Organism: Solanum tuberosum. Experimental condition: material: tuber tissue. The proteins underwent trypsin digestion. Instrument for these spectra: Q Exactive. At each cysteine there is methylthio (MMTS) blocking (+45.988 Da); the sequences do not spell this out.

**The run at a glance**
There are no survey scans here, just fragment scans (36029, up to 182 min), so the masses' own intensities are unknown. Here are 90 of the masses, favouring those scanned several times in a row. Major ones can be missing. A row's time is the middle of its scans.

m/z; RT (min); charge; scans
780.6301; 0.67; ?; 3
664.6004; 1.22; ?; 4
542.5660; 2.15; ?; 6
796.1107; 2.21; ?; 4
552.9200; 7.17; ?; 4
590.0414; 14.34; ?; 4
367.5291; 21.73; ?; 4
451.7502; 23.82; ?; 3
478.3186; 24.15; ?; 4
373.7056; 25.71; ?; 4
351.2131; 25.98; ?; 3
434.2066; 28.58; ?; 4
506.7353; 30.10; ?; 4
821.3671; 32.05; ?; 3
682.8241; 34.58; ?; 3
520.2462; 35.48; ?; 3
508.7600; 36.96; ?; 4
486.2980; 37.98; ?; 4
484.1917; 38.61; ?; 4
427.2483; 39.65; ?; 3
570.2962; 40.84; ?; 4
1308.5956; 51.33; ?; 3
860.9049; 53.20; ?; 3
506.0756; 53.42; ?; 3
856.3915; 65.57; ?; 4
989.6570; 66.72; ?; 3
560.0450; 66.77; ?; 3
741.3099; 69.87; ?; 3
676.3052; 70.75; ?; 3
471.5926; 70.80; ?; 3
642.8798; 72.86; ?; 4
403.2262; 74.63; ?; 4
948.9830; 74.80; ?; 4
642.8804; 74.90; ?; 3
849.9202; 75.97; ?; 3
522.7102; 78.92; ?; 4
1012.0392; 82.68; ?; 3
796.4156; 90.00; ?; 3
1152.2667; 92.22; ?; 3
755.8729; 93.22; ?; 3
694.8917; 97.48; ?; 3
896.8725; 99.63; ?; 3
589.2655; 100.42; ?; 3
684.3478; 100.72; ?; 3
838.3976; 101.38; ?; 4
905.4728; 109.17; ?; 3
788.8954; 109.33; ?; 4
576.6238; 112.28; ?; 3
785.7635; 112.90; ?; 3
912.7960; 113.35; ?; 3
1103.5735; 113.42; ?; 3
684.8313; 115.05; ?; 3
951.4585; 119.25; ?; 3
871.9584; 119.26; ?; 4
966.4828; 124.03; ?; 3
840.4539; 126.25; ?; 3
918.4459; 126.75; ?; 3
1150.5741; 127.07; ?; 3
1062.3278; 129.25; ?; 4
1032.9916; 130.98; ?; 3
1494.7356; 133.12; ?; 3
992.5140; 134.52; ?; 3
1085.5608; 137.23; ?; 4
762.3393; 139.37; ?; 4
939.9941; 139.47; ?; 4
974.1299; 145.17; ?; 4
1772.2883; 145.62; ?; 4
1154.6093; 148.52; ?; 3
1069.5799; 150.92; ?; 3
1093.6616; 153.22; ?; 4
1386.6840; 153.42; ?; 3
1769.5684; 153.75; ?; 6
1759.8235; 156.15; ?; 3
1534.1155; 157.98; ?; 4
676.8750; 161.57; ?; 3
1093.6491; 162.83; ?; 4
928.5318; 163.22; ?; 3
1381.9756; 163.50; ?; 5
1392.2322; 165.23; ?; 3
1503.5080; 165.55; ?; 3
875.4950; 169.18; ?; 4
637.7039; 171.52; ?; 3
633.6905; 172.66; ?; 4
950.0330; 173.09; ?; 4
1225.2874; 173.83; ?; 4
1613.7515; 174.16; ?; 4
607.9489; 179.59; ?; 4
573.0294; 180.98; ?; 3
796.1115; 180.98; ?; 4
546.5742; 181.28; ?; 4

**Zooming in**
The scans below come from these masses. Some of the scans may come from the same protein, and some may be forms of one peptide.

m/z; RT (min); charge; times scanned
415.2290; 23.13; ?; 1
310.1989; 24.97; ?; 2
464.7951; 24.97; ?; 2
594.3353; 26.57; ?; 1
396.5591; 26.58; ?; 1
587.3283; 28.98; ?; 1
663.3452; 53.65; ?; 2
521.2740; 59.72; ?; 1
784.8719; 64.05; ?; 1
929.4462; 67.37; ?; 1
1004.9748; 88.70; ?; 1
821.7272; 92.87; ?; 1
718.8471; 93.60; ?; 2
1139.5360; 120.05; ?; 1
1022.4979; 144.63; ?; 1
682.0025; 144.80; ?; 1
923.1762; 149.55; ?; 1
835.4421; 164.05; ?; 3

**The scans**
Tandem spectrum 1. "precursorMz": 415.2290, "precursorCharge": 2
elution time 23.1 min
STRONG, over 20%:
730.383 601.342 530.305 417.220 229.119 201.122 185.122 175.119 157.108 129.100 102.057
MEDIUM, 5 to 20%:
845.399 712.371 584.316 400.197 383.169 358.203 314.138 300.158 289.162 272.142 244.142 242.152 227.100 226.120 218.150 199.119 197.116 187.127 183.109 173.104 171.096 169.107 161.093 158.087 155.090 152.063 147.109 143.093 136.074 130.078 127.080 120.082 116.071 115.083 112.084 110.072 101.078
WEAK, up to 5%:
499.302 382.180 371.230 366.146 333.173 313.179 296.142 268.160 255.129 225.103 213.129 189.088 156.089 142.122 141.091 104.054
Interpretation: VEALQNR, 99%
Annotation: 157.108 is y1-H2O; 175.119 is y1; 201.122 is a2; 229.119 is b2; 242.152 is internal LQ; 289.162 is y2; 300.158 is b3; 400.197 is y3-NH3; 417.220 is y3; 530.305 is y4; 584.316 is y5-NH3; 601.342 is y5; 712.371 is y6-H2O; 730.383 is y6

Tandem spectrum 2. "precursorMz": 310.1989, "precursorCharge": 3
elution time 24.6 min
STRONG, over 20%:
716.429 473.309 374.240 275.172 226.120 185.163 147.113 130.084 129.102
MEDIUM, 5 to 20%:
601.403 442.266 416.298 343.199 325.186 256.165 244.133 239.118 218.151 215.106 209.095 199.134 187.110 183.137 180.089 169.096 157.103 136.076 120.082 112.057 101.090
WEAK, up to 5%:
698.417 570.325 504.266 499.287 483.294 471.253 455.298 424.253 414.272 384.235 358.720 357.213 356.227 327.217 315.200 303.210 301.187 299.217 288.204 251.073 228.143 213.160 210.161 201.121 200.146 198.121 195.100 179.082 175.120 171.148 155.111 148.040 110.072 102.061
Interpretation: IVDKVVGAK, 99%
Annotation: 129.102 is y1-H2O; 147.113 is y1; 185.163 is a2; 201.121 is y2-NH3; 213.160 is b2; 218.151 is y2; 256.165 is internal VVG; 275.172 is y3; 343.199 is internal VDK; 356.227 is b7++; 357.213 is y4-NH3; 358.720 is y7++; 374.240 is y4; 442.266 is internal VDKV; 473.309 is y5; 601.403 is y6; 698.417 is y7-H2O; 716.429 is y7

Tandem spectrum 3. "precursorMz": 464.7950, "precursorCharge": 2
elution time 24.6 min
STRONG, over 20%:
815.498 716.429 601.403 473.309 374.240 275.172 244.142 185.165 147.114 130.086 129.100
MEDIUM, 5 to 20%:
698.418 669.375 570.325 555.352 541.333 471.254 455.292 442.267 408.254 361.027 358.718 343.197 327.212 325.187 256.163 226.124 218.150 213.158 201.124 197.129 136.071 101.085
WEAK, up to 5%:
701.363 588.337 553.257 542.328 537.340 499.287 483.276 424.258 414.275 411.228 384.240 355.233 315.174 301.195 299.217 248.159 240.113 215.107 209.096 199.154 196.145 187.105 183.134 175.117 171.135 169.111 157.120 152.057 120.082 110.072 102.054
The same neutral mass as scan 2, in a different charge state and at about the same time. Shared peaks include scan 2's y1, y2, y3, y4, y5, y6, y7 and y7++.
Interpretation: IVDKVVGAK, 99%
Annotation: 130.086 is y1-NH3; 147.114 is y1; 185.165 is a2; 201.124 is y2-NH3; 213.158 is b2; 218.150 is y2; 256.163 is internal VVG; 275.172 is y3; 343.197 is internal VDK; 358.718 is y7++; 374.240 is y4; 408.254 is y8++; 442.267 is internal VDKV; 473.309 is y5; 537.340 is b5-H2O; 555.352 is b5; 601.403 is y6; 698.418 is y7-H2O; 716.429 is y7; 815.498 is y8

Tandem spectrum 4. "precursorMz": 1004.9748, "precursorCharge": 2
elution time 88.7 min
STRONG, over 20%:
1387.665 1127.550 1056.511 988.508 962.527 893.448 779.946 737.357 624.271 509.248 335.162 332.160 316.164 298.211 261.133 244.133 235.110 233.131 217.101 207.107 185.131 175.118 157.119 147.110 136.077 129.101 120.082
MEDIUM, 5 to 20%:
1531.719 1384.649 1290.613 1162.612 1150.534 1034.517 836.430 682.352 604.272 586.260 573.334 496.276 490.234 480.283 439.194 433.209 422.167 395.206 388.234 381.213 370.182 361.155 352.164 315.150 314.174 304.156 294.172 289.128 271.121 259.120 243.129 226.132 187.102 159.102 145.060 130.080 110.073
Interpretation: FSVGSGSPYAYGVLDNGYR, 99%
Annotation: 120.082 is imm. F; 136.077 is imm. Y; 145.060 is internal GS; 175.118 is y1; 235.110 is b2; 316.164 is b3-H2O; 332.160 is internal PYA; 395.206 is y3; 509.248 is y4; 604.272 is b7-H2O; 624.271 is y5; 737.357 is y6; 836.430 is y7; 893.448 is y8; 1056.511 is y9; 1127.550 is y10; 1290.613 is y11; 1387.665 is y12; 1531.719 is y14

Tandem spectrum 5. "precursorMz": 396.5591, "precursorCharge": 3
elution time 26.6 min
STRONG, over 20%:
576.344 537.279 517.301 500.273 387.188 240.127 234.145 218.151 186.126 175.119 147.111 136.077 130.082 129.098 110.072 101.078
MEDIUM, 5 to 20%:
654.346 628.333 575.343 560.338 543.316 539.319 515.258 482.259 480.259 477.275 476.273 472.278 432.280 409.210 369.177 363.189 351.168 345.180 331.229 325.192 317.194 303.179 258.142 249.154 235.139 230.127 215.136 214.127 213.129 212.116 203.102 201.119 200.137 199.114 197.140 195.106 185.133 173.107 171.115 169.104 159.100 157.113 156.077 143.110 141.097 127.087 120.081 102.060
Interpretation: KEELQQTIAK, 99%
Annotation: 147.111 is y1; 200.137 is y2-H2O; 218.151 is y2; 258.142 is b2; 331.229 is y3; 369.177 is b3-H2O; 387.188 is b3; 432.280 is y4; 472.278 is a4; 482.259 is b4-H2O; 500.273 is b4; 543.316 is y5-NH3; 560.338 is y5; 628.333 is b5

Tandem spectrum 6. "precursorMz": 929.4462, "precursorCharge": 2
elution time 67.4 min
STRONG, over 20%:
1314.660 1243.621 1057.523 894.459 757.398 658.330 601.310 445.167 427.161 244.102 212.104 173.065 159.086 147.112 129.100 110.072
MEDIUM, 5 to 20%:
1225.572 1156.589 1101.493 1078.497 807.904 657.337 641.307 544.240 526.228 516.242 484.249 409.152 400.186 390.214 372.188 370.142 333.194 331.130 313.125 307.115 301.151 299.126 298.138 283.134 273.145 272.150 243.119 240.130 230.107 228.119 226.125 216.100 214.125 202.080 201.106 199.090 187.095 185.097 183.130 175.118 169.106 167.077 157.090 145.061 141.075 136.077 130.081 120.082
Interpretation: DGASGGVASVYHVGPNGWK, 99%
Annotation: 110.072 is imm. H; 136.077 is imm. Y; 145.061 is a2; 147.112 is y1; 212.104 is internal PN; 216.100 is a3; 301.151 is internal SGGV; 333.194 is y2; 390.214 is y3; 427.161 is b6-H2O; 445.167 is b6; 516.242 is a7; 526.228 is b7-H2O; 544.240 is b7; 601.310 is y5; 641.307 is y6-NH3; 658.330 is y6; 757.398 is y7; 807.904 is y16++; 894.459 is y8; 1057.523 is y9; 1101.493 is b12; 1156.589 is y10; 1243.621 is y11; 1314.660 is y12

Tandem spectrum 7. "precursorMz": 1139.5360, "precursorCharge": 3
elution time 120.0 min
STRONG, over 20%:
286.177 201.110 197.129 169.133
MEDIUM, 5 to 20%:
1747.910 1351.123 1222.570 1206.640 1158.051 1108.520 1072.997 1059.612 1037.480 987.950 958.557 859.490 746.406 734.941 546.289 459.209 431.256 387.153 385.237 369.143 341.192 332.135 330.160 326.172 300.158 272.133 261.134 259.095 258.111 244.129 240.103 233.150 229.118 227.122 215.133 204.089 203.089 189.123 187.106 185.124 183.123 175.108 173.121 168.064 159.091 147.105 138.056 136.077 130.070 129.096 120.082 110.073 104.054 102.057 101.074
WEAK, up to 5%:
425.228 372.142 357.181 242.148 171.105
Interpretation: LSGDDVGELHYHYYPVEVAAVEQEMAEVPVA, 90%
Annotation: 104.054 is imm. M; 110.073 is imm. H; 136.077 is imm. Y; 189.123 is y2; 242.148 is internal VAA; 286.177 is y3; 300.158 is internal GEL; 326.172 is internal PVE; 369.143 is internal EQE-H2O; 387.153 is internal EQE; 987.950 is b17++; 1037.480 is b18++; 1072.997 is b19++; 1108.520 is b20++; 1158.051 is b21++; 1222.570 is b22++; 1351.123 is b24++

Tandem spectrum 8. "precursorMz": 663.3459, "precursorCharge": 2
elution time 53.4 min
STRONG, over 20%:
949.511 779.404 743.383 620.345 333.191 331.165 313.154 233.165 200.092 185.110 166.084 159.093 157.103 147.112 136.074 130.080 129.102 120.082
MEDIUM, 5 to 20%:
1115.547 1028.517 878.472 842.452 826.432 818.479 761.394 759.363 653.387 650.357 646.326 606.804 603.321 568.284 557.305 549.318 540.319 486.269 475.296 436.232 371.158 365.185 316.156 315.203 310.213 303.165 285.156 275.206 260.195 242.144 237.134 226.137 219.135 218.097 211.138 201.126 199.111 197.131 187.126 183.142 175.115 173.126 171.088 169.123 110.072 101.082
Interpretation: IPSGEVWAGNPAK, 99%
Annotation: 129.102 is y1-H2O; 147.112 is y1; 159.093 is imm. W; 201.126 is y2-NH3; 315.203 is y3; 486.269 is y5; 557.305 is y6; 606.804 is y12++; 743.383 is y7; 842.452 is y8; 1028.517 is y10; 1115.547 is y11

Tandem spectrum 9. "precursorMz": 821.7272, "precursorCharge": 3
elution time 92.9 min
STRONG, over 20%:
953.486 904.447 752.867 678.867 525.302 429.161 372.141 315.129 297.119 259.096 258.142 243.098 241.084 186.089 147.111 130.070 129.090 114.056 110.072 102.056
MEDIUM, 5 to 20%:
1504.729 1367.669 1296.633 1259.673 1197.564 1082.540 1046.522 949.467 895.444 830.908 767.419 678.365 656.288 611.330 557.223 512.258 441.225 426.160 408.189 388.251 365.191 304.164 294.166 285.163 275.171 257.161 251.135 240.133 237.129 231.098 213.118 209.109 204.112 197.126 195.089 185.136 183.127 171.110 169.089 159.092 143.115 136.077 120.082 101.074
Interpretation: [+42.0106]-AEEGQVFGVHAVDEWNQHLQK, 99%
Annotation: 102.056 is imm. E; 110.072 is imm. H; 114.056 is b1; 120.082 is imm. F; 147.111 is y1; 159.092 is imm. W; 186.089 is internal GQ; 243.098 is b2; 257.161 is y2-H2O; 258.142 is y2-NH3; 275.171 is y2; 297.119 is internal EGQ-H2O; 304.164 is internal VFG; 315.129 is internal EGQ; 365.191 is internal GVHA; 372.141 is b3; 388.251 is y3; 429.161 is b4; 441.225 is internal FGVH; 557.223 is b5; 656.288 is b6; 752.867 is y12++; 767.419 is y6; 830.908 is y14++; 895.444 is y15-H2O++; 904.447 is y15++; 953.486 is y7; 1046.522 is y18++; 1082.540 is y8; 1197.564 is y9; 1296.633 is y10; 1367.669 is y11; 1504.729 is y12

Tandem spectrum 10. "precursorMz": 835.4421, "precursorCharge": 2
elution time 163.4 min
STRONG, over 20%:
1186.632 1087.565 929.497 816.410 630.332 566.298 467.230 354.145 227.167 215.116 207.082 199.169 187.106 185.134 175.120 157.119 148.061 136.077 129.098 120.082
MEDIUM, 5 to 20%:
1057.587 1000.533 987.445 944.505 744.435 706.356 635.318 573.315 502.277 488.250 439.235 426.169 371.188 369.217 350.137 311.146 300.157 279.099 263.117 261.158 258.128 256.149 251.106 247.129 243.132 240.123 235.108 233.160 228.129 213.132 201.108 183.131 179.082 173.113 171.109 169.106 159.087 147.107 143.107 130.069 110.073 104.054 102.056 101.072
Interpretation: LEAGLGELQQIVEDR, 25%
Annotation: 101.072 is imm. Q; 102.056 is imm. E; 175.120 is y1; 243.132 is b2; 371.188 is b4; 1000.533 is y8

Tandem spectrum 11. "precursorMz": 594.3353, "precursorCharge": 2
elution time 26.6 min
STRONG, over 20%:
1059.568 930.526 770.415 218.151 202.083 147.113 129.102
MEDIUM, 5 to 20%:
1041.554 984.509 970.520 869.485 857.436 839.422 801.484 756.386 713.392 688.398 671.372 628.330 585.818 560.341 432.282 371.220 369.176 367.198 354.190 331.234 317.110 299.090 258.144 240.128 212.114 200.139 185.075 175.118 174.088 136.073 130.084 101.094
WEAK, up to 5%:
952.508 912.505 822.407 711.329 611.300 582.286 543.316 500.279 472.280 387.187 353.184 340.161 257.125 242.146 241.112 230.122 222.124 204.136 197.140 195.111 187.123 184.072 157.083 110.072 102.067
Same neutral mass as scan 5, in a different charge state and at about the same time. Shared peaks include scan 5's b2, b3, b5, y1, y2, y3, y4 and y5.
Interpretation: KEELQQTIAK, 99%
Annotation: 129.102 is y1-H2O; 147.113 is y1; 200.139 is y2-H2O; 218.151 is y2; 258.144 is b2; 331.234 is y3; 369.176 is b3-H2O; 387.187 is b3; 432.282 is y4; 543.316 is y5-NH3; 560.341 is y5; 585.818 is parent-NH3++; 611.300 is b5-NH3; 628.330 is b5; 671.372 is y6-NH3; 688.398 is y6; 756.386 is b6; 801.484 is y7; 839.422 is b7-H2O; 857.436 is b7; 930.526 is y8; 952.508 is b8-H2O; 970.520 is b8; 1041.554 is b9; 1059.568 is y9

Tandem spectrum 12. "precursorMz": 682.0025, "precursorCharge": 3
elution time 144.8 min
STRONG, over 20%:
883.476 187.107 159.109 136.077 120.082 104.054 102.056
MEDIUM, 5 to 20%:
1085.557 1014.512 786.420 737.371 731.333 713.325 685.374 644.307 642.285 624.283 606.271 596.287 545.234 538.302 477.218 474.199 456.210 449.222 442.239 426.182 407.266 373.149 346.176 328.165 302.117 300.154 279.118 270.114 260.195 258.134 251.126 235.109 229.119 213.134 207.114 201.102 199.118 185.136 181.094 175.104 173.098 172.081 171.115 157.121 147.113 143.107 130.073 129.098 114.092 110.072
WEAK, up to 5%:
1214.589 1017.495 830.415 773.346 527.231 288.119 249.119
Interpretation: SVATDWAVEAMPTFMFIK, 99%
Annotation: 102.056 is imm. E; 104.054 is imm. M; 120.082 is imm. F; 147.113 is y1; 187.107 is b2; 260.195 is y2; 288.119 is internal ATD; 300.154 is internal AVE; 328.165 is internal PTF-H2O; 346.176 is internal PTF; 373.149 is internal DWA; 407.266 is y3; 426.182 is internal FMF; 442.239 is y7++; 456.210 is b5-H2O; 474.199 is internal ATDW; 477.218 is internal MPTF; 527.231 is internal TFMF; 538.302 is y4; 596.287 is y15+++; 624.283 is internal PTFMF; 642.285 is b6-H2O; 685.374 is y5; 713.325 is b7-H2O; 731.333 is b7; 737.371 is internal PTFMFI; 786.420 is y6; 830.415 is b8; 883.476 is y7; 1014.512 is y8; 1085.557 is y9; 1214.589 is y10

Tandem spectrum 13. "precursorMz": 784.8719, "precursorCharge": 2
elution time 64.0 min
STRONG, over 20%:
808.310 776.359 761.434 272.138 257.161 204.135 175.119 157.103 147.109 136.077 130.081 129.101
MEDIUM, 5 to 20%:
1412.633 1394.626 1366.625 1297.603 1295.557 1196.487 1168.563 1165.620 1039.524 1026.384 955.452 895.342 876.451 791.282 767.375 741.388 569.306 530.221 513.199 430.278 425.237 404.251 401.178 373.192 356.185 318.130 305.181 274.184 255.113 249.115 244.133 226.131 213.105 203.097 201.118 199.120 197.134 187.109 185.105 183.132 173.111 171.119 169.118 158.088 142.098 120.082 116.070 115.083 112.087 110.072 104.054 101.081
Interpretation: RDEEYDSMIGVVR, 99%
Annotation: 104.054 is imm. M; 112.087 is imm. R-NH3; 136.077 is imm. Y; 175.119 is y1; 257.161 is y2-NH3; 272.138 is b2; 274.184 is y2; 401.178 is b3; 430.278 is y4; 513.199 is b4-NH3; 530.221 is b4; 761.434 is y7; 776.359 is parent-NH3++; 791.282 is b6-NH3; 808.310 is b6; 895.342 is b7; 1026.384 is b8; 1039.524 is y9; 1168.563 is y10; 1196.487 is b10; 1295.557 is b11; 1297.603 is y11; 1366.625 is a12; 1394.626 is b12; 1412.633 is y12

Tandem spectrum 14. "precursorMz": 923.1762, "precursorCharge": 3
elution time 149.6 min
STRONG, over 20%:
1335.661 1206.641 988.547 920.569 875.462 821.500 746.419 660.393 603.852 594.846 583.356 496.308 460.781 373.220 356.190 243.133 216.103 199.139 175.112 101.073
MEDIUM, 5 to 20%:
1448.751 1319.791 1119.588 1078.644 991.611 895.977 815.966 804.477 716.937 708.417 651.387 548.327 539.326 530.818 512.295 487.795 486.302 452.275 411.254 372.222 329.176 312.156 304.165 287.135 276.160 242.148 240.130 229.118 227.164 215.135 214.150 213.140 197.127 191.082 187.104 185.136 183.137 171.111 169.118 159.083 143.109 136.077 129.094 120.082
Interpretation: QLNRPVIVASQLLESMIEYPIPTR, 99%
Annotation: 101.073 is a1; 136.077 is imm. Y; 197.127 is internal PV; 242.148 is b2; 243.133 is internal LE; 287.135 is internal ASQ; 356.190 is b3; 373.220 is y3; 411.254 is b7++; 452.275 is b8-NH3++; 486.302 is y4; 487.795 is b9-NH3++; 496.308 is b9++; 512.295 is b4; 530.818 is b10-H2O++; 583.356 is y5; 594.846 is b11-H2O++; 603.852 is b11++; 651.387 is b12-H2O++; 660.393 is b12++; 708.417 is b6; 716.937 is b13++; 746.419 is y6; 804.477 is b7-NH3; 815.966 is b15-H2O++; 821.500 is b7; 875.462 is y7; 920.569 is b8; 988.547 is y8; 991.611 is b9; 1078.644 is b10; 1119.588 is y9; 1319.791 is b12; 1335.661 is y11; 1448.751 is y12

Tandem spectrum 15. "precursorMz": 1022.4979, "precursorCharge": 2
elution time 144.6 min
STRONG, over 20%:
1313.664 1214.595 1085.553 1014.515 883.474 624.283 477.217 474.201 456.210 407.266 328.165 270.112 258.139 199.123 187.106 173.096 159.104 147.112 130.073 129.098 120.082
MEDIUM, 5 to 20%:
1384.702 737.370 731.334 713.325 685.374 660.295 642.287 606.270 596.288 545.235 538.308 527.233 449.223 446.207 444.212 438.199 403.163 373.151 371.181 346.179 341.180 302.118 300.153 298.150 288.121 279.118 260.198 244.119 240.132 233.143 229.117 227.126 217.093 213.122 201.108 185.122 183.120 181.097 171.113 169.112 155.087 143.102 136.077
Same neutral mass as scan 12, in a different charge state and at about the same time. The peaks in common include scan 12's y2, y3, y4, y5, y7, y8, y9 and y10.
Interpretation: SVATDWAVEAMPTFMFIK, 99%
Annotation: 120.082 is imm. F; 147.112 is y1; 187.106 is b2; 240.132 is b3-H2O; 260.198 is y2; 288.121 is internal ATD; 300.153 is internal AVE; 328.165 is internal PTF-H2O; 341.180 is b4-H2O; 346.179 is internal PTF; 373.151 is internal DWA; 403.163 is internal TDW; 407.266 is y3; 456.210 is b5-H2O; 474.201 is internal ATDW; 477.217 is internal MPTF; 527.233 is internal TFMF; 538.308 is y4; 624.283 is internal PTFMF; 642.287 is b6-H2O; 660.295 is b6; 685.374 is y5; 713.325 is b7-H2O; 731.334 is b7; 737.370 is internal PTFMFI; 883.474 is y7; 1014.515 is y8; 1085.553 is y9; 1214.595 is y10; 1313.664 is y11; 1384.702 is y12

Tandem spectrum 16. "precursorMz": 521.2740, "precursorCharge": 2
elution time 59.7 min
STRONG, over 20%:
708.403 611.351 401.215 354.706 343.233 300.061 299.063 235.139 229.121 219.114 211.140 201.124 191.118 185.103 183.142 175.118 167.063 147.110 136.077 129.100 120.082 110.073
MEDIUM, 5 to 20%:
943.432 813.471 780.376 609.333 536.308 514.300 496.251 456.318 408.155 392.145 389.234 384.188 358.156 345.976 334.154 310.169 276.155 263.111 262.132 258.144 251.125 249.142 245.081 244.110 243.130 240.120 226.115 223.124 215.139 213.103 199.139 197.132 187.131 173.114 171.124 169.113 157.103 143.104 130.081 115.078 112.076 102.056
Interpretation: AFDPPLPER, 99%
Annotation: 102.056 is imm. E; 120.082 is imm. F; 175.118 is y1; 191.118 is a2; 219.114 is b2; 249.142 is y4-NH3++; 354.706 is y6++; 384.188 is y3-NH3; 401.215 is y3; 514.300 is y4; 611.351 is y5; 708.403 is y6

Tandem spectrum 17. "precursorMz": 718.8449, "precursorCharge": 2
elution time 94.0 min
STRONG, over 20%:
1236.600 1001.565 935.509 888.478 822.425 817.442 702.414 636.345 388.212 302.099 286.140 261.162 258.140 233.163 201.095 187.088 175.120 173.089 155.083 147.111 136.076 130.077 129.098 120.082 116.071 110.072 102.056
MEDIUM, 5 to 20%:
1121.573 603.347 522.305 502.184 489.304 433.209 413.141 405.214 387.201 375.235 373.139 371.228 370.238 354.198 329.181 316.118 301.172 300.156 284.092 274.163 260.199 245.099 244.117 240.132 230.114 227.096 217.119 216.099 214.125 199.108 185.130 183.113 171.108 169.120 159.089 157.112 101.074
Interpretation: AEDGEIWNFTVR, 99%
Annotation: 102.056 is imm. E; 120.082 is imm. F; 175.120 is y1; 300.156 is internal GEI; 302.099 is internal EDG; 373.139 is b4; 375.235 is y3; 522.305 is y4; 636.345 is y5; 822.425 is y6; 935.509 is y7; 1121.573 is y9; 1236.600 is y10
Probable second peptide in the scan: GDLFLADVNTQLK [z=2] - 147.111 is y1; 260.199 is y2; 286.140 is b3; 433.209 is b4; 489.304 is y4; 603.347 is y5; 702.414 is y6; 817.442 is y7; 888.478 is y8; 1001.565 is y9

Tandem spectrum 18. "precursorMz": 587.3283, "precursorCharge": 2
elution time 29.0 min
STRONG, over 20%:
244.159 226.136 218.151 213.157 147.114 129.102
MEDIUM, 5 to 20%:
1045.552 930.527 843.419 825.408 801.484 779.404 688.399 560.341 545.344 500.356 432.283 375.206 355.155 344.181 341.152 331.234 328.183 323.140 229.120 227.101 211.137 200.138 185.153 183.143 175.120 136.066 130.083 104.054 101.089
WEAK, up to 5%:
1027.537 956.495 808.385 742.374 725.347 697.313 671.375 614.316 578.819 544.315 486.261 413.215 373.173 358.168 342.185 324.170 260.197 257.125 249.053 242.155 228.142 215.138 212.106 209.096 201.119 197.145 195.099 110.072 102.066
Interpretation: KDELQQTIAK, 99%
Annotation: 129.102 is y1-H2O; 147.114 is y1; 200.138 is y2-H2O; 218.151 is y2; 227.101 is b2-NH3; 331.234 is y3; 373.173 is b3; 413.215 is b7-H2O++; 432.283 is y4; 486.261 is b4; 560.341 is y5; 578.819 is parent-NH3++; 614.316 is b5; 671.375 is y6-NH3; 688.399 is y6; 725.347 is b6-NH3; 742.374 is b6; 801.484 is y7; 825.408 is b7-H2O; 843.419 is b7; 930.527 is y8; 956.495 is b8; 1027.537 is b9; 1045.552 is y9

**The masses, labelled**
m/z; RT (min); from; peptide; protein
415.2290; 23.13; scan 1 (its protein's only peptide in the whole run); VEALQNR; E1 ubiquitin-activating enzyme (A0ABQ7UM26) (rests on one peptide)
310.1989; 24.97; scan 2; IVDKVVGAK; Thioredoxin H-type 2 (K7WNV9)
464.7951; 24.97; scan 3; IVDKVVGAK; Thioredoxin H-type 2 (K7WNV9)
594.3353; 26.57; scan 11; KEELQQTIAK; a variant or close relative of Thioredoxin H-type 2 (K7WNV9)
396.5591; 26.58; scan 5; KEELQQTIAK; a variant or close relative of Thioredoxin H-type 2 (K7WNV9)
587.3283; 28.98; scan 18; KDELQQTIAK; Thioredoxin H-type 2 (K7WNV9)
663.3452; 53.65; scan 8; IPSGEVWAGNPAK; Uncharacterized protein (A0ABQ7V5C4)
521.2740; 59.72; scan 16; AFDPPLPER; Pyruvate kinase (A0ABQ7U0G0)
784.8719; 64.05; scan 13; RDEEYDSMIGVVR; Uncharacterized protein (A0ABQ7V5C4)
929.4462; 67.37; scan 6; DGASGGVASVYHVGPNGWK; Proteasome subunit beta (A0ABQ7VKZ6)
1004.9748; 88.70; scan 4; FSVGSGSPYAYGVLDNGYR; Proteasome subunit beta (A0ABQ7VKZ6)
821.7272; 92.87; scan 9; [+42.0106]-AEEGQVFGVHAVDEWNQHLQK; Thioredoxin H-type 2 (K7WNV9)
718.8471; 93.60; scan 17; AEDGEIWNFTVR; Pyruvate kinase (A0ABQ7U0G0)
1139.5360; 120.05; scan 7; LSGDDVGELHYHYYPVEVAAVEQEMAEVPVA; Proteasome subunit beta (A0ABQ7VKZ6)
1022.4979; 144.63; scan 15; SVATDWAVEAMPTFMFIK; Thioredoxin H-type 2 (K7WNV9)
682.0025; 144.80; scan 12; SVATDWAVEAMPTFMFIK; Thioredoxin H-type 2 (K7WNV9)
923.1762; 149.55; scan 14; QLNRPVIVASQLLESMIEYPIPTR; Pyruvate kinase (A0ABQ7U0G0)
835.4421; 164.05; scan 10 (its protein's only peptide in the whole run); LEAGLGELQQIVEDR (only a guess); peptidylprolyl isomerase (A0ABQ7VT49), if the peptide is right (rests on one peptide)

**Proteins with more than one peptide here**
- Scans 2, 3, 5, 9, 11, 12, 15 and 18: 5 peptides of Thioredoxin H-type 2 (LOC102599106, K7WNV9) or of its close relatives.
- Scans 4, 6 and 7: 3 peptides of Proteasome subunit beta (KY290_020134, A0ABQ7VKZ6). These scans cover residues 182-200, 223-241 and 243-273 of its 273 residues.
- Scans 8 and 13: 2 peptides of Uncharacterized protein (KY290_022778, A0ABQ7V5C4). These scans cover residues 175-187 and 238-250 of its 273 residues.
- Scans 14, 16 and 17: 3 peptides of Pyruvate kinase (KY290_038493, A0ABQ7U0G0). These scans cover residues 197-217 and 390-413 of its 593 residues.